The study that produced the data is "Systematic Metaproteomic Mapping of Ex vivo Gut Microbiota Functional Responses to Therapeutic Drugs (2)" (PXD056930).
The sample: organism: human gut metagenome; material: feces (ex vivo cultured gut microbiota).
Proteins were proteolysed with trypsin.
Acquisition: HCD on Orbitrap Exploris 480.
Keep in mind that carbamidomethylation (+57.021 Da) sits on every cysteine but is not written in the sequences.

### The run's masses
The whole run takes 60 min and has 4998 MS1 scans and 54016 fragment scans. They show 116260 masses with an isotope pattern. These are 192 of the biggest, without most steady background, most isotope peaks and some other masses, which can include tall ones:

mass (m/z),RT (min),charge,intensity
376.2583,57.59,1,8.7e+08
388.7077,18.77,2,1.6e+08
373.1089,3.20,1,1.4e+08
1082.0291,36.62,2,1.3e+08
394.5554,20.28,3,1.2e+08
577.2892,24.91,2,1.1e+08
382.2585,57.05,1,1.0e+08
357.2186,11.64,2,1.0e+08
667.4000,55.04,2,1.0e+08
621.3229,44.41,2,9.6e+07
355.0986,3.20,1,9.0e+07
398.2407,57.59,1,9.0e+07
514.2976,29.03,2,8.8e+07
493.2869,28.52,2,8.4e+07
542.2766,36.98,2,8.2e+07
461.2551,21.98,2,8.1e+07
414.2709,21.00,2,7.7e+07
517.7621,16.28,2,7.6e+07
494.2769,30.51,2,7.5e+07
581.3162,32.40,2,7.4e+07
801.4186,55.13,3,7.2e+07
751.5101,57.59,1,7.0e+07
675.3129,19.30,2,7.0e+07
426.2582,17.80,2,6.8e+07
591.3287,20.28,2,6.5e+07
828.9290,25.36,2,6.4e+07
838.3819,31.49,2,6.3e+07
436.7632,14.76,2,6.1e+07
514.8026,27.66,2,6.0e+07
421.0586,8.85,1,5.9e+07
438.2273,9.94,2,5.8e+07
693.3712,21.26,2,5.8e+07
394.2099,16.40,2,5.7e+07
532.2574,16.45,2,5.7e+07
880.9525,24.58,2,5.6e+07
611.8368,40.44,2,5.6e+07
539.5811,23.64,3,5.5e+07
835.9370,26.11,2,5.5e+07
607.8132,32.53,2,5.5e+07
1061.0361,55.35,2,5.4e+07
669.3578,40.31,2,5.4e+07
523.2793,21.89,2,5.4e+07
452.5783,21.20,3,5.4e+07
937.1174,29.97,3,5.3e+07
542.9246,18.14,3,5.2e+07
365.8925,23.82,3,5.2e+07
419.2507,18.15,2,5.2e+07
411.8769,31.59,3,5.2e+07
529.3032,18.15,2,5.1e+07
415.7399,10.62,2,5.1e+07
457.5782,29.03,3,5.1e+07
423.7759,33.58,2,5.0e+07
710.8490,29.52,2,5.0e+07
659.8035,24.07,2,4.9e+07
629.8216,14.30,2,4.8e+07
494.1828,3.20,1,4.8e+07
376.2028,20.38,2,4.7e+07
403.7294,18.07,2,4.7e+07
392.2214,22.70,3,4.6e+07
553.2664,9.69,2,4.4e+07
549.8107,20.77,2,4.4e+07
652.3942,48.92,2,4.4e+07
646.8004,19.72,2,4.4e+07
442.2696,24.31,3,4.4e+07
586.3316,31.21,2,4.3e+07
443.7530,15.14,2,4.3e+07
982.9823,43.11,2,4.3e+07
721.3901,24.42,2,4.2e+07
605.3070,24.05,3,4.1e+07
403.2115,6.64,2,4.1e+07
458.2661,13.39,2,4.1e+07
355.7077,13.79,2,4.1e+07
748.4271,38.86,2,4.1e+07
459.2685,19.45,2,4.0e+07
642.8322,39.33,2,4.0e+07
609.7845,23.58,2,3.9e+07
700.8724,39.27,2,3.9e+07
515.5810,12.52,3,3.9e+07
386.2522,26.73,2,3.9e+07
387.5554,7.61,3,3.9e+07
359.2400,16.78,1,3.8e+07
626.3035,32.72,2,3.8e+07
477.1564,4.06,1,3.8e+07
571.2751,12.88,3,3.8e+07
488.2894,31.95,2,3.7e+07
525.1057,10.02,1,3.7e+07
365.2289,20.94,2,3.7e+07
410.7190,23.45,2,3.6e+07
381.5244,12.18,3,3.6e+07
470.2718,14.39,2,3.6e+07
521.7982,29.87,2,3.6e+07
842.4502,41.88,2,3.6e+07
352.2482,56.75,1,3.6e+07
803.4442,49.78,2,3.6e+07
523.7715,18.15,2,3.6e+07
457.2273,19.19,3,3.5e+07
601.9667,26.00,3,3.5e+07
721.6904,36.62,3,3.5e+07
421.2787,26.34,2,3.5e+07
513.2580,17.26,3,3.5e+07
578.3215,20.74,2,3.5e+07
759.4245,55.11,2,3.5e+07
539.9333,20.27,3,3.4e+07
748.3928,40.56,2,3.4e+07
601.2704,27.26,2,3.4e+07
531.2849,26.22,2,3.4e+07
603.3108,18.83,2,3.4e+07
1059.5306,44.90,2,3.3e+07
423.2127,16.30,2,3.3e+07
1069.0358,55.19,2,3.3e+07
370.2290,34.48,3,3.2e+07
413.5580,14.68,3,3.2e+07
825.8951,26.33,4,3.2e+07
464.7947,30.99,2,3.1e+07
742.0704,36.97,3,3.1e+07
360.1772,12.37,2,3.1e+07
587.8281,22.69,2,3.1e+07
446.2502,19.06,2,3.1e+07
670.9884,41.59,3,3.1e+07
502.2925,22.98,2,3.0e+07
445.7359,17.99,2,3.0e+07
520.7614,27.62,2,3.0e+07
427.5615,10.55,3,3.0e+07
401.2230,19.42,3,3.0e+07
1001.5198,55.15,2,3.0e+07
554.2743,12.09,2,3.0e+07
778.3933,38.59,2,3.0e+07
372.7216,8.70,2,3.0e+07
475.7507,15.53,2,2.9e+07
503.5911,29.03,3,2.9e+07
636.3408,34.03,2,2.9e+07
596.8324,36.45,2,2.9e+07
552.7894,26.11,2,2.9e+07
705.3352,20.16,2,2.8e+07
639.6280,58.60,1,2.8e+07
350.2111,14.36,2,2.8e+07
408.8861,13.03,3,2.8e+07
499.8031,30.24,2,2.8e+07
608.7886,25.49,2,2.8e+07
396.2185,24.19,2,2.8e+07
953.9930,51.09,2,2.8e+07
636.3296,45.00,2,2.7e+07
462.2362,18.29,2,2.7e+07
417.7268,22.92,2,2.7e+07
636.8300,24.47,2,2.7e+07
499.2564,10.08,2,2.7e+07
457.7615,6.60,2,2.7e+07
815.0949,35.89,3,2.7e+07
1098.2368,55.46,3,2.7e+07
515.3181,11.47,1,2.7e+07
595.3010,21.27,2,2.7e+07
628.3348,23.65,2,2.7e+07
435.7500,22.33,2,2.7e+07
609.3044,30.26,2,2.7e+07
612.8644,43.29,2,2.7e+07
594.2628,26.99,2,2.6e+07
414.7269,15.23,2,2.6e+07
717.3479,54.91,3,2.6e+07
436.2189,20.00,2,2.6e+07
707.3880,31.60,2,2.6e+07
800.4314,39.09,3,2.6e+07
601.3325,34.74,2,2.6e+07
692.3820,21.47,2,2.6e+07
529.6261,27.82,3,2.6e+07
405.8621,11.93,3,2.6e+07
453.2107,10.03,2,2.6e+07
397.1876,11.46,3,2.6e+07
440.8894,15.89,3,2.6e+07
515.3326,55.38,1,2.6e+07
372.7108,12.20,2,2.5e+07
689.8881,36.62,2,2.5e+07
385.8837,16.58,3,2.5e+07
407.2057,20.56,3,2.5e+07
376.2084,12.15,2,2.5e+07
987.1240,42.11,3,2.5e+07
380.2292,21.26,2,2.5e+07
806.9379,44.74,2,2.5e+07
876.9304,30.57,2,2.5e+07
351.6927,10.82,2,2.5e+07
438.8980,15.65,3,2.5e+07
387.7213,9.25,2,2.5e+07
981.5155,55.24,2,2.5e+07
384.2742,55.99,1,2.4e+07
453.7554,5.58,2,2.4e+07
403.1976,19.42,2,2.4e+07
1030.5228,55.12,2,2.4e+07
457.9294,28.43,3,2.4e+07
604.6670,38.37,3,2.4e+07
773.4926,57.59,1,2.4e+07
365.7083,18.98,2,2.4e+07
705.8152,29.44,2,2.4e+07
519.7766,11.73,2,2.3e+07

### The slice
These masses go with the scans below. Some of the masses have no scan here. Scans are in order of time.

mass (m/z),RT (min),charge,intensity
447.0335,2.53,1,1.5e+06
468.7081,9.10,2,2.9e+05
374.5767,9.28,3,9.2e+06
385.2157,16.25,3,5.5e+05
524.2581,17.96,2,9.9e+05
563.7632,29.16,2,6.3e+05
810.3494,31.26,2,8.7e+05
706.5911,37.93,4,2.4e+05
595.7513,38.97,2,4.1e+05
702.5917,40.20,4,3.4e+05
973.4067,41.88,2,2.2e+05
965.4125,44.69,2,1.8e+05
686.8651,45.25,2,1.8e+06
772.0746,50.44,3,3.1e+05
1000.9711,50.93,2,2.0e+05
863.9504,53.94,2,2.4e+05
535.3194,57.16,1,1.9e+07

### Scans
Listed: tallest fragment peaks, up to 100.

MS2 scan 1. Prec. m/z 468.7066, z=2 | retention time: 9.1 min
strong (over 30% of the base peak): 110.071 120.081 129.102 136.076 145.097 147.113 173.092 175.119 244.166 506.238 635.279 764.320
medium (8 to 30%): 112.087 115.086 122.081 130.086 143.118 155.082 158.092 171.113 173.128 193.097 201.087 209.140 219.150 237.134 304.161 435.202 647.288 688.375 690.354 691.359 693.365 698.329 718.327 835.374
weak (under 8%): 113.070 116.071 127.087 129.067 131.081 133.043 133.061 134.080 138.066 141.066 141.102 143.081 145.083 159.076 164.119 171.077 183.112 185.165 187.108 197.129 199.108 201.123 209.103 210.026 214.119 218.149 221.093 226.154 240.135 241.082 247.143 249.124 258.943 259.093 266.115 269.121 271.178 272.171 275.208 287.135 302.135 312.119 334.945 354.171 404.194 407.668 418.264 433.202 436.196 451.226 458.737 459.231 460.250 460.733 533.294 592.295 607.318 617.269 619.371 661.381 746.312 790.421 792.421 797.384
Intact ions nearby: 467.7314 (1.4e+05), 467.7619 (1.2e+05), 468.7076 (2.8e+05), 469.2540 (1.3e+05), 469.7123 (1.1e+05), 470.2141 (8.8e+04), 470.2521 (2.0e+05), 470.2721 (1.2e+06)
Ion assignments:
mz,ion
175.119,y1
304.161,y2
435.202,y3
506.238,y4
635.279,y5
764.320,y6
173.092,b2
302.135,b3
158.092,y1-NH3
287.135,y2-NH3
617.269,y5-H2O
746.312,y6-H2O
155.082,b2-H2O
145.097,a2
112.087,imm(R-NH3)
Best match: TAEEAMER
Probability correct: 0.99

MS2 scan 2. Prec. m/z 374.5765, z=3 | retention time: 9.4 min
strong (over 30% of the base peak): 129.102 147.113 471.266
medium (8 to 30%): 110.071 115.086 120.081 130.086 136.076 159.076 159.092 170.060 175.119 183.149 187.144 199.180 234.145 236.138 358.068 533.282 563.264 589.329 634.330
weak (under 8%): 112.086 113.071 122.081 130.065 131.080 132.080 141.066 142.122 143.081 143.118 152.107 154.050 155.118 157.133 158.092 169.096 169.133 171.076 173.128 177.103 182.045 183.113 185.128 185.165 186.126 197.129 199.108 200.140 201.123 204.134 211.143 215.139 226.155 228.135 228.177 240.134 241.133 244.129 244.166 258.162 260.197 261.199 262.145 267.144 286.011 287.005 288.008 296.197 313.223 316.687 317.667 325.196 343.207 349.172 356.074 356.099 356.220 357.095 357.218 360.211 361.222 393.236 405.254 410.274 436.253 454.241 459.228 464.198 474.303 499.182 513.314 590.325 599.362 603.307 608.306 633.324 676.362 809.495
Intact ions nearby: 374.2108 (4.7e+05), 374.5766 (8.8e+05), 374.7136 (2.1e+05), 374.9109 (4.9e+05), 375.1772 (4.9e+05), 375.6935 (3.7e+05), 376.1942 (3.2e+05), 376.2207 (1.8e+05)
Ion assignments:
mz,ion
471.266,y4
236.138,y4(2+)
599.362,y5
809.495,y7
405.254,y7(2+)
200.140,b2
313.223,b3
410.274,b4
454.241,y4-NH3
183.113,b2-NH3
296.197,b3-NH3
197.129,b4-NH3(2+)
112.086,imm(R-NH3)
Best match: KAIPIKPARQ
Probability correct: 0.65

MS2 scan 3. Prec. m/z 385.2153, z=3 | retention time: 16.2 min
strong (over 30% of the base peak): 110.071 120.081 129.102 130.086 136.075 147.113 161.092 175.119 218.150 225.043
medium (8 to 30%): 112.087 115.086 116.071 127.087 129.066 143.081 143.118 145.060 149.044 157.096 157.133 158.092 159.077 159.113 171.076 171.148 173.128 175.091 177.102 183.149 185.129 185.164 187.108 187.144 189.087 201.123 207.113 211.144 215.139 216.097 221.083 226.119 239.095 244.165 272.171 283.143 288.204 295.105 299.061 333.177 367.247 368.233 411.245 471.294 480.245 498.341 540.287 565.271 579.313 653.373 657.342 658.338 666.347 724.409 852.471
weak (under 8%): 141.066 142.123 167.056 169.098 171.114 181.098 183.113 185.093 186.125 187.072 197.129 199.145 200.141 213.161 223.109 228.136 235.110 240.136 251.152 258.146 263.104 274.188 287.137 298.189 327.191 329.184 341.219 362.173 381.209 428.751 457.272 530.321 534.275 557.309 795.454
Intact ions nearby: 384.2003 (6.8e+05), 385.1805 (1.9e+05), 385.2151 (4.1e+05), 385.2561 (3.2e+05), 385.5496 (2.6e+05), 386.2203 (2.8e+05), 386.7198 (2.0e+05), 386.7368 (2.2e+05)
Ion assignments:
mz,ion
175.119,y1
274.188,y2
411.245,y3
540.287,y4
653.373,y5
327.191,y5(2+)
724.409,y6
795.454,y7
852.471,y8
215.139,b2
158.092,y1-NH3
197.129,b2-H2O
187.144,a2
110.071,imm(H)
112.087,imm(R-NH3)
Best match: ITSGAAIEHVR
Probability correct: 0.99

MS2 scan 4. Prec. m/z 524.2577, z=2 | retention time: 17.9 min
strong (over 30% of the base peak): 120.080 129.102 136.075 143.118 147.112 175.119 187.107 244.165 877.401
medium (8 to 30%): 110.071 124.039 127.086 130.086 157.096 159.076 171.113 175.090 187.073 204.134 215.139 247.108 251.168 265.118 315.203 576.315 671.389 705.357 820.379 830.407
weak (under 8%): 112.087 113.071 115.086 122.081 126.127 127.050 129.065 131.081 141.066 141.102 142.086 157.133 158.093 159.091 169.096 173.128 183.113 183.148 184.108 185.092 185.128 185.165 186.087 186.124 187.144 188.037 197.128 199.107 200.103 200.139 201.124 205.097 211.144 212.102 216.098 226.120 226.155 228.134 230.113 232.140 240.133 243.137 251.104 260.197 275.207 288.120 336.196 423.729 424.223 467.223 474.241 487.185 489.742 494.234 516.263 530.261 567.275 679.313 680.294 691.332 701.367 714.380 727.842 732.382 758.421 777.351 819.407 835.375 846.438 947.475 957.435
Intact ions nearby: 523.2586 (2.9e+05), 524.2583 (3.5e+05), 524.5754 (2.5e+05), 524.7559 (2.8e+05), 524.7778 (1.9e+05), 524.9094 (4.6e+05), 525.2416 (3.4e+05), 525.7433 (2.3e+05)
Ion assignments:
mz,ion
147.112,y1
244.165,y2
315.203,y3
576.315,y6
705.357,y7
820.379,y8
877.401,y9
171.113,b2
228.134,b3
129.102,y1-H2O
130.086,y1-NH3
226.155,y2-H2O
143.118,a2
200.139,a3
120.080,imm(F)
Best match: AVGDEGGFAPK
Probability correct: 0.99

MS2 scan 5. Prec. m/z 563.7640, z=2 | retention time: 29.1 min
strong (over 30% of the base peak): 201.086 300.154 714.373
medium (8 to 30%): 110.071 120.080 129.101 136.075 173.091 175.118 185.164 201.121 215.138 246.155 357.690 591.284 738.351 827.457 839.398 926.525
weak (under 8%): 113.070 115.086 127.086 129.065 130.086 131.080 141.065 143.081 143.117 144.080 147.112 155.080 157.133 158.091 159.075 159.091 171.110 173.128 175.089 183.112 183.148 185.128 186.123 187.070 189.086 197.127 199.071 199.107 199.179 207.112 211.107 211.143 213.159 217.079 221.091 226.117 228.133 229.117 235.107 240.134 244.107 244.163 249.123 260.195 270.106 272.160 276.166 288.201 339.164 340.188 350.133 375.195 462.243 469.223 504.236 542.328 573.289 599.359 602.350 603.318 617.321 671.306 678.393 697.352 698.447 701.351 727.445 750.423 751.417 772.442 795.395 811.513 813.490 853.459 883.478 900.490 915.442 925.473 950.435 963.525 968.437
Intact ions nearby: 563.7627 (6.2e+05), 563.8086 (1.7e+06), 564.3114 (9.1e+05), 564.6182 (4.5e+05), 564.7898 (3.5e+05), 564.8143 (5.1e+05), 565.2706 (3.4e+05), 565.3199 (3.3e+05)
Ion assignments:
mz,ion
175.118,y1
276.166,y2
462.243,y3
591.284,y4
738.351,y5
839.398,y6
968.437,y7
159.075,b2
158.091,y1-NH3
950.435,y7-H2O
141.065,b2-H2O
270.106,b3-H2O
131.080,a2
120.080,imm(F)
159.091,imm(W)
Best match: ASETFEWTR
Probability correct: 0.90
Looks chimeric with: AEVLPLEEAR/2 at m/z 563.81, with b2 201.086, y2 246.155, b3 300.154, y3 375.195, y4 504.236, y5 617.321, y6 714.373, y7 827.457, y8 926.525

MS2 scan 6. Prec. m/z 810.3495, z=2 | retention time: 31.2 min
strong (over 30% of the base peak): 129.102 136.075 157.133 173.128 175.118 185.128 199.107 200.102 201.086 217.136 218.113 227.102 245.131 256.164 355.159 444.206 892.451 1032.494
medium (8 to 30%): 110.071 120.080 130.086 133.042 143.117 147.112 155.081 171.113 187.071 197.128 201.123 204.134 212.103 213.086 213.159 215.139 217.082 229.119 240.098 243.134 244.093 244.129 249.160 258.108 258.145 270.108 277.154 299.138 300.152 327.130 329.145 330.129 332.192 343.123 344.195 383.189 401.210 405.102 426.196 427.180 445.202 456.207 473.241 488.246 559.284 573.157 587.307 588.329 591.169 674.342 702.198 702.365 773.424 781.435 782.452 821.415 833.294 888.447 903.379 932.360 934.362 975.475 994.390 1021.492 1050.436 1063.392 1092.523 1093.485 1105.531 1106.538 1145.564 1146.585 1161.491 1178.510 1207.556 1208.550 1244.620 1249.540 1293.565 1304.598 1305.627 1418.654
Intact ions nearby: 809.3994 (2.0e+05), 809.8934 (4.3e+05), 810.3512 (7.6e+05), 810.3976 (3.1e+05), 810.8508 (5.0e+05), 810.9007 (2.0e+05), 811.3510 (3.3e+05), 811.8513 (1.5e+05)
Ion assignments:
mz,ion
218.113,y2
444.206,y4
245.131,b2
473.241,b4
934.362,b8
200.102,y2-H2O
201.086,y2-NH3
329.145,y3-H2O
330.129,y3-NH3
426.196,y4-H2O
427.180,y4-NH3
217.136,a2
355.159,int. PEQ
133.042,imm(C(cam))
Best match: MIVEGECDELPEQA
Probability correct: 0.99

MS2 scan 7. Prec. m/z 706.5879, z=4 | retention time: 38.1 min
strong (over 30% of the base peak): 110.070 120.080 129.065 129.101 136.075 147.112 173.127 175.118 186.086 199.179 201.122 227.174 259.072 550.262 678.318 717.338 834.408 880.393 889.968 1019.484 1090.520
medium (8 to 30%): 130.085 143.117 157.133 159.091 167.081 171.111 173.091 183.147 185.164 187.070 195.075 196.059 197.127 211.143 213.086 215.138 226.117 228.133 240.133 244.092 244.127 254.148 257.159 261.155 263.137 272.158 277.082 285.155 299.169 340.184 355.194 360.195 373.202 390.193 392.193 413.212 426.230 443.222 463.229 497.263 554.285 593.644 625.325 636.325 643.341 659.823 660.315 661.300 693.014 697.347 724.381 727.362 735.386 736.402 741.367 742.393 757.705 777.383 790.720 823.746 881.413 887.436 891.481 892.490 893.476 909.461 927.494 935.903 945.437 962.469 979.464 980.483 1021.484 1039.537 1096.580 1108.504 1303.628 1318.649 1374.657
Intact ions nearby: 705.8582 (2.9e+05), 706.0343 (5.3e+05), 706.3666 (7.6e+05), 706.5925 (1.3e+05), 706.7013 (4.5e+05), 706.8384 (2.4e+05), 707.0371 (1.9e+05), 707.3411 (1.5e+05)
Ion assignments:
mz,ion
175.118,y1
360.195,y4
660.315,y6
717.338,y7
880.393,y8
979.464,y9
1108.504,y10
1318.649,y12
659.823,y12(2+)
693.014,y18(3+)
277.082,b2
213.086,b2-CH4SO
259.072,b2-H2O
110.070,imm(H)
136.075,imm(Y)
Best match: EM[Oxidation]LGQGDPLEQKYPLEVYGYHGAGR
Probability correct: 0.99

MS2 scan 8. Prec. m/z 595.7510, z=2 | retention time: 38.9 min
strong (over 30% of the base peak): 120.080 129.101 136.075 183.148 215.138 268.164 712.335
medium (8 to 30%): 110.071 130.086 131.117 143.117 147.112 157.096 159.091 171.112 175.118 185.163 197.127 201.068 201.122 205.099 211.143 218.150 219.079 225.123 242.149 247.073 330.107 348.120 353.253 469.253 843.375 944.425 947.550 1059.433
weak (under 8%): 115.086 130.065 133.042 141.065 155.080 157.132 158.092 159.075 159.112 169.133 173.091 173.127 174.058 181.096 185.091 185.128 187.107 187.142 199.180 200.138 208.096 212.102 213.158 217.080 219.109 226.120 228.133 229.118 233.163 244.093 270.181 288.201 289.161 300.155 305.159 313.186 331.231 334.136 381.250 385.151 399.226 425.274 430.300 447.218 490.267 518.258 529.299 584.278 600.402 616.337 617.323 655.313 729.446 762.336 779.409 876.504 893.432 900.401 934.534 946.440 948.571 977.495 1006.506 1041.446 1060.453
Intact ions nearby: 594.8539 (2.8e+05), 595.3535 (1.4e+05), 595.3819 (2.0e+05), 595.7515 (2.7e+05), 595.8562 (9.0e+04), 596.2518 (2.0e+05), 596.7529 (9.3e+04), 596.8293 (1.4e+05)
Ion assignments:
mz,ion
175.118,y1
469.253,y3
584.278,y4
655.313,y5
712.335,y6
843.375,y7
944.425,y8
1059.433,y9
247.073,b2
348.120,b3
158.092,y1-NH3
305.159,y2-NH3
1041.446,y9-H2O
330.107,b3-H2O
219.079,a2
244.093,int. GAD
334.136,int. ADF
120.080,imm(F)
Best match: MDTMGADFFR
Probability correct: 0.99

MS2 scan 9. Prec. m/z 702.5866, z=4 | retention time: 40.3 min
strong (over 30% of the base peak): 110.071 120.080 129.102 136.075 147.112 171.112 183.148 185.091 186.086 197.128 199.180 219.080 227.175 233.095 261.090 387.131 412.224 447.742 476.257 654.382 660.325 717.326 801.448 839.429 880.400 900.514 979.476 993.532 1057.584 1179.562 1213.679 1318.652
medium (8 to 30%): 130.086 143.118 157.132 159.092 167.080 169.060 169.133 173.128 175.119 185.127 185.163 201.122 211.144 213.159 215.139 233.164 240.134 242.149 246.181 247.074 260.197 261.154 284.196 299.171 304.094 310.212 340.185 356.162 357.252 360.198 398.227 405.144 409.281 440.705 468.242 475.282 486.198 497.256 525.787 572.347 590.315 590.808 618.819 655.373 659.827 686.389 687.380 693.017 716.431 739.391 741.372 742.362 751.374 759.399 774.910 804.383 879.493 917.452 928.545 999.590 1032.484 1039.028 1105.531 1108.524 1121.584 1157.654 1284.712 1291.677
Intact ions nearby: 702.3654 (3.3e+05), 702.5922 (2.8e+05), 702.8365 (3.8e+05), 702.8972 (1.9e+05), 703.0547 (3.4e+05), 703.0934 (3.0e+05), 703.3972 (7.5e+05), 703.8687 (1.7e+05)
Against scan 7, this peptide measures about 16.01 Da lighter. The peaks in common include scan 7's y4, y6, y8, y9, y10, y12, y12(2+) and y18(3+).
Ion assignments:
mz,ion
175.119,y1
360.198,y4
497.256,y5
660.325,y6
880.400,y8
440.705,y8(2+)
979.476,y9
1108.524,y10
1318.652,y12
659.827,y12(2+)
741.372,y13(2+)
1039.028,y18(2+)
693.017,y18(3+)
261.090,b2
356.162,b3-H2O
233.095,a2
186.086,int. GAG
299.171,int. LGQ
340.185,int. PLE
468.242,int. PLEQ
759.399,int. PLEQKY
110.071,imm(H)
136.075,imm(Y)
Best match: EMLGQGDPLEQKYPLEVYGYHGAGR
Probability correct: 0.90

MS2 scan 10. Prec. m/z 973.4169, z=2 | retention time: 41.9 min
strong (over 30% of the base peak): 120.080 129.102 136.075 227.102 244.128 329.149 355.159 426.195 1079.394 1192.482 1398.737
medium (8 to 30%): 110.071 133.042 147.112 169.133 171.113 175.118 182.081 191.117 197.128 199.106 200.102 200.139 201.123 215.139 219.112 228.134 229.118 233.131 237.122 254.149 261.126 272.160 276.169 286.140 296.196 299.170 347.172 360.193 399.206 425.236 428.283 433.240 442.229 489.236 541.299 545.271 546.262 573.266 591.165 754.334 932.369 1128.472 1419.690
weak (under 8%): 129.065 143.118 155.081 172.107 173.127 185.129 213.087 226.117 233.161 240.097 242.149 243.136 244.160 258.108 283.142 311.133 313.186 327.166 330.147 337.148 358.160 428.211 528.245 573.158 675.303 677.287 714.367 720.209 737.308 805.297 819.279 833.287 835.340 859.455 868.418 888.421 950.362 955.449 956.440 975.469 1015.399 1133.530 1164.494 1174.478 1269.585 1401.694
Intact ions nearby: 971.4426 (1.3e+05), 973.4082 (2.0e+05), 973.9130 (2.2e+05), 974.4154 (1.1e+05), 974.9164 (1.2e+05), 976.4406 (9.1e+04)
Ion assignments:
mz,ion
182.081,y1
329.149,y2
528.245,y4
754.334,y6
261.126,b2
360.193,b3
489.236,b4
546.262,b5
675.303,b6
835.340,b7
950.362,b8
1079.394,b9
1192.482,b10
737.308,y6-NH3
197.128,b2-CH4SO
296.196,b3-CH4SO
425.236,b4-CH4SO
1015.399,b9-CH4SO
1174.478,b10-H2O
233.131,a2
1164.494,a10
286.140,int. VEG
337.148,int. PEQ-H2O
347.172,int. QAF
355.159,int. PEQ
358.160,int. DEL
426.195,int. PEQA
573.266,int. PEQAF
120.080,imm(F)
133.042,imm(C(cam))
136.075,imm(Y)
Best match: M[Oxidation]IVEGECDELPEQAFY
Probability correct: 0.99

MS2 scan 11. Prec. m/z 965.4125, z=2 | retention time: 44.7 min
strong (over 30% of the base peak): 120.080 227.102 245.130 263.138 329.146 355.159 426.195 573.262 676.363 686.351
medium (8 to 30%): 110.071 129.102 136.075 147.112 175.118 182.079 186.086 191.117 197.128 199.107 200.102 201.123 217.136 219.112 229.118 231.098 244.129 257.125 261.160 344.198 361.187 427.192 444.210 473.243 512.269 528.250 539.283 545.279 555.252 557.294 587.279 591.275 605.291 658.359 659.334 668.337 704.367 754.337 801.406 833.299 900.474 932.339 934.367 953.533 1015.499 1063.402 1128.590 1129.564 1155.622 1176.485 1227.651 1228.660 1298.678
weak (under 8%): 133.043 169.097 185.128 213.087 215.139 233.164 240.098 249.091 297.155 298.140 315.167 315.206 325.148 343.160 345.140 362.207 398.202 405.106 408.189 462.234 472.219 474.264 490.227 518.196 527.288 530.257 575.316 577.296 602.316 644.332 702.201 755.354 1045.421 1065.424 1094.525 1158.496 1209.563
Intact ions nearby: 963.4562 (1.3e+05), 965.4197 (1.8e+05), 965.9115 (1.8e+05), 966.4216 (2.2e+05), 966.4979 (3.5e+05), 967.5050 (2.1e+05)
Against scan 10, the neutral mass is about 16.01 Da lighter. Shared peaks include scan 10's y1, y2, y4 and y6. Moved by the same mass: that scan's b5 to 530.257, b8 to 934.367, b9 to 1063.402, b10 to 1176.485.
Ion assignments:
mz,ion
182.079,y1
329.146,y2
528.250,y4
754.337,y6
245.130,b2
344.198,b3
473.243,b4
530.257,b5
934.367,b8
1063.402,b9
1176.485,b10
1158.496,b10-H2O
217.136,a2
355.159,int. PEQ
405.106,int. ECD
426.195,int. PEQA
573.262,int. PEQAF
120.080,imm(F)
133.043,imm(C(cam))
136.075,imm(Y)
Best match: MIVEGECDELPEQAFY
Probability correct: 0.99

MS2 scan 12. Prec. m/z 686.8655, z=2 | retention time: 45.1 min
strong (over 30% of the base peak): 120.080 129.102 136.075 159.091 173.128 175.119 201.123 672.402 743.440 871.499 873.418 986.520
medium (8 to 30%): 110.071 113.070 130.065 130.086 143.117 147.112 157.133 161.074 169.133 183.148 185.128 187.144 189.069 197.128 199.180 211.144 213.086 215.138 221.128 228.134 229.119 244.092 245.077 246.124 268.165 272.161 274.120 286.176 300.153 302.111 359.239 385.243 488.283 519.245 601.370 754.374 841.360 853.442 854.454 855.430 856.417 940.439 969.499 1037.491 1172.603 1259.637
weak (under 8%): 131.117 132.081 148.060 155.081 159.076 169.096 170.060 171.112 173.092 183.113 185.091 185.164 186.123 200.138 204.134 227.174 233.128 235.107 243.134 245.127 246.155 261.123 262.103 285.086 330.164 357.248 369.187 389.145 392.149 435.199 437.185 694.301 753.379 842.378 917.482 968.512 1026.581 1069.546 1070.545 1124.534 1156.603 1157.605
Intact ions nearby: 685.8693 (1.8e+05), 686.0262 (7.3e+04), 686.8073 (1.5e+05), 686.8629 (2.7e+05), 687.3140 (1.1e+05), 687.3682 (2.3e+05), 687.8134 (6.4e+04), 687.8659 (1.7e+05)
Ion assignments:
mz,ion
175.119,y1
246.155,y2
359.239,y3
488.283,y4
601.370,y5
672.402,y6
743.440,y7
871.499,y8
986.520,y9
1172.603,y10
1259.637,y11
201.123,b2
968.512,y9-H2O
969.499,y9-NH3
183.113,b2-H2O
369.187,b3-H2O
173.128,a2
389.145,int. SWD
159.091,imm(W)
Best match: LSWDQAALEIAR
Probability correct: 0.99
Looks chimeric with: GMFPVFCVCAGK/2 at m/z 686.81, with y1 147.112, b2 189.069, y2 204.134, y4 435.199, y6 694.301, y8 940.439, y9 1037.491

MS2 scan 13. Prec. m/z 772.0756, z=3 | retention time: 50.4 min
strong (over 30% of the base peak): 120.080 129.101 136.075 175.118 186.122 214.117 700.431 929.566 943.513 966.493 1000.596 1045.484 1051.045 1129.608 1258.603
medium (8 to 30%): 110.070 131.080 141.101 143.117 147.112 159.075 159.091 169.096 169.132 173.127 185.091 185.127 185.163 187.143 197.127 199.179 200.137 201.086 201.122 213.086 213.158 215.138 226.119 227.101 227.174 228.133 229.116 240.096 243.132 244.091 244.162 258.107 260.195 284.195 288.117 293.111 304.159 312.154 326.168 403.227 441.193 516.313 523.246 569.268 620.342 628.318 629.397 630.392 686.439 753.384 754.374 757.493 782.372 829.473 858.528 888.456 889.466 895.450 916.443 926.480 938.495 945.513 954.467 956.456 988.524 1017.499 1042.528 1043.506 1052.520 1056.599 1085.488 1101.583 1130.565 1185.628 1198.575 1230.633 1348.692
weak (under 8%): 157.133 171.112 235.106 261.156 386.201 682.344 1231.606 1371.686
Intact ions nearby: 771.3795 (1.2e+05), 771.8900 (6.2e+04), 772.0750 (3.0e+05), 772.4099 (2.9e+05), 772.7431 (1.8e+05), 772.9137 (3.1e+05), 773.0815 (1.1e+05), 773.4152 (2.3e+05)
Ion assignments:
mz,ion
175.118,y1
304.159,y2
403.227,y3
516.313,y4
629.397,y5
700.431,y6
829.473,y7
943.513,y8
1056.599,y9
1185.628,y10
1348.692,y11
1051.045,y18(2+)
214.117,b2
782.372,b7
895.450,b8
966.493,b9
1258.603,b11
1371.686,b12
386.201,y3-NH3
926.480,y8-NH3
1042.528,y18-NH3(2+)
186.122,a2
754.374,a7
938.495,a9
141.101,int. PA-CO
157.133,int. IA-CO
169.096,int. PA
169.132,int. VP-CO
185.127,int. IA
185.163,int. IV-CO
197.127,int. VP
199.179,int. LI-CO
200.137,int. IN-CO
201.086,int. EA
201.122,int. VE-CO
213.158,int. IV
215.138,int. EI-CO
227.174,int. LI
228.133,int. IN
229.116,int. VE
235.106,int. AY
243.132,int. EI
244.091,int. NE
293.111,int. YE
569.268,int. PARDE
682.344,int. PARDEI
136.075,imm(Y)
Best match: NVPARDEIAYEINEALIVER
Probability correct: 0.99

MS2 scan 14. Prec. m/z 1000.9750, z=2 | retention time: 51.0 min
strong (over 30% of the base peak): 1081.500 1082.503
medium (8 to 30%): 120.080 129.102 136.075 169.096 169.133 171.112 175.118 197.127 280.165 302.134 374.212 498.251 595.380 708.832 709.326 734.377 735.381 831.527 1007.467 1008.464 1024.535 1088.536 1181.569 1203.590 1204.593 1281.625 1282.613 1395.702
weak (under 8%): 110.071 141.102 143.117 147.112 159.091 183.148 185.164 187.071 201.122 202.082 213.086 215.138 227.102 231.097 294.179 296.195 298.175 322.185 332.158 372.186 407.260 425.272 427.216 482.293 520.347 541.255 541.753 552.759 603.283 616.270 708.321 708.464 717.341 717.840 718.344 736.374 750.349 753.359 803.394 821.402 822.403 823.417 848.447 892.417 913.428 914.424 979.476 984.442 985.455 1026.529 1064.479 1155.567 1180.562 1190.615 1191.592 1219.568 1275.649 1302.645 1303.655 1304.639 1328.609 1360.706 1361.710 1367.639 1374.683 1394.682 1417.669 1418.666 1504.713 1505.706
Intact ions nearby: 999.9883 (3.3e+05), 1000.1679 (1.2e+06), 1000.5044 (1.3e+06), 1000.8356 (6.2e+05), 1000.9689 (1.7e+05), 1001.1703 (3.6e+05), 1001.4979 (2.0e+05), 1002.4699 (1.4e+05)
Ion assignments:
mz,ion
175.118,y1
892.417,y7
1088.536,y9
1219.568,y10
171.112,b2
372.186,b4
1024.535,y9-CH4SO
616.270,b6-H2O
1203.590,b11-H2O
1302.645,b12-H2O
1417.669,b13-H2O
1418.666,b13-NH3
143.117,a2
120.080,imm(F)
1204.593,b11-H2O+i
1303.655,b12-H2O+i
Best match: VANSFDFMPVLVDEM[Oxidation]NR selected as M+1
Probability correct: 0.70

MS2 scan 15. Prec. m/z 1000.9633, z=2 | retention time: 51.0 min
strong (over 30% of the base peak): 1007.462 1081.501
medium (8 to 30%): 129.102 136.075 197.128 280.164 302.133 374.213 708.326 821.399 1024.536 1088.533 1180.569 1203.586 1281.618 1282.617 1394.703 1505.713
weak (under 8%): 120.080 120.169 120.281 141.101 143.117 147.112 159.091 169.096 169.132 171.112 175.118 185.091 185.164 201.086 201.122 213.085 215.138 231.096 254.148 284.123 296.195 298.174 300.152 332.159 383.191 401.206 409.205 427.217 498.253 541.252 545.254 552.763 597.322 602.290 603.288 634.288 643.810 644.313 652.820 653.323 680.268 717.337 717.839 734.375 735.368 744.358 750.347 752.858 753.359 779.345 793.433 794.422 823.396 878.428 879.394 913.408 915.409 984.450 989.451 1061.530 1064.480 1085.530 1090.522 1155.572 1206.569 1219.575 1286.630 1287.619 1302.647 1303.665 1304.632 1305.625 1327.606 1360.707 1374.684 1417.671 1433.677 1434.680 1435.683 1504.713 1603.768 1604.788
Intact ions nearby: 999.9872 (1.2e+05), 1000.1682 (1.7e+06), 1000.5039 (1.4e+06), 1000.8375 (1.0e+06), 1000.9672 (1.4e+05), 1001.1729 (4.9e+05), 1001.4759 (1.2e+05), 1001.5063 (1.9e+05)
Ion assignments:
mz,ion
175.118,y1
680.268,y5
779.345,y6
1088.533,y9
1219.575,y10
915.409,y15(2+)
171.112,b2
634.288,b6
1435.683,b13
1024.536,y9-CH4SO
1155.572,y10-CH4SO
1203.586,b11-H2O
1302.647,b12-H2O
1417.671,b13-H2O
143.117,a2
120.080,imm(F)
Best match: VANSFDFMPVLVDEM[Oxidation]NR selected as M+1
Probability correct: 0.45

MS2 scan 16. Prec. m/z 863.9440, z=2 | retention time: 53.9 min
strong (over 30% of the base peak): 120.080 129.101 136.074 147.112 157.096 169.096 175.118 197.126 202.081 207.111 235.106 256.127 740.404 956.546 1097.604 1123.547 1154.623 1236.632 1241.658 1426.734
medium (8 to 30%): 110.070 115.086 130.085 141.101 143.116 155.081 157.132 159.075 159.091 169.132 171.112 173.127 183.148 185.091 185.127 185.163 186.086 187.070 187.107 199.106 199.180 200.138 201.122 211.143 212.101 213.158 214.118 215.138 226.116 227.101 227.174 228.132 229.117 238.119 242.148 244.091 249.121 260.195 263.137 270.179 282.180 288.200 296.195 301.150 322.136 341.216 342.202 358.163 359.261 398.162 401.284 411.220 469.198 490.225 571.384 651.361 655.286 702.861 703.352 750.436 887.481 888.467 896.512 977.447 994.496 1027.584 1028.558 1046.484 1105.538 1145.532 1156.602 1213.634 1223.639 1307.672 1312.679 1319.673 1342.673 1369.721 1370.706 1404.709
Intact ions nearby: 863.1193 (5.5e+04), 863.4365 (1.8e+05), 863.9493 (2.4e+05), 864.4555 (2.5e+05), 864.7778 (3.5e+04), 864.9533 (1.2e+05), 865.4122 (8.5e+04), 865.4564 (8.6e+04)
Ion assignments:
mz,ion
175.118,y1
288.200,y2
740.404,y6
887.481,y7
1097.604,y9
1154.623,y10
1241.658,y11
1312.679,y12
1369.721,y13
1426.734,y14
202.081,b2
301.150,b3
1223.639,y11-H2O
398.162,b5-NH3
469.198,b6-NH3
186.086,int. GGA
214.118,int. VGG
120.080,imm(F)
Best match: SNVGGASGPLFGTFFIR
Probability correct: 0.99

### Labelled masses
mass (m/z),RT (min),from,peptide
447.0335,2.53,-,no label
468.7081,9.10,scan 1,TAEEAMER
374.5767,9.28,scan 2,KAIPIKPARQ (uncertain)
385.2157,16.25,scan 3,ITSGAAIEHVR
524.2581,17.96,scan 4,AVGDEGGFAPK
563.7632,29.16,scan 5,ASETFEWTR
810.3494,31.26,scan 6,MIVEGECDELPEQA
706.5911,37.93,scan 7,EM[Oxidation]LGQGDPLEQKYPLEVYGYHGAGR
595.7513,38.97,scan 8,MDTMGADFFR
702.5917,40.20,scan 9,EMLGQGDPLEQKYPLEVYGYHGAGR
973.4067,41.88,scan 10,M[Oxidation]IVEGECDELPEQAFY
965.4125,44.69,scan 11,MIVEGECDELPEQAFY
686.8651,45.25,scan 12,LSWDQAALEIAR
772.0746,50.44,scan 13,NVPARDEIAYEINEALIVER
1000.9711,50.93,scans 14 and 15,VANSFDFMPVLVDEM[Oxidation]NR selected as M+1 (uncertain)
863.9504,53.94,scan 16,SNVGGASGPLFGTFFIR
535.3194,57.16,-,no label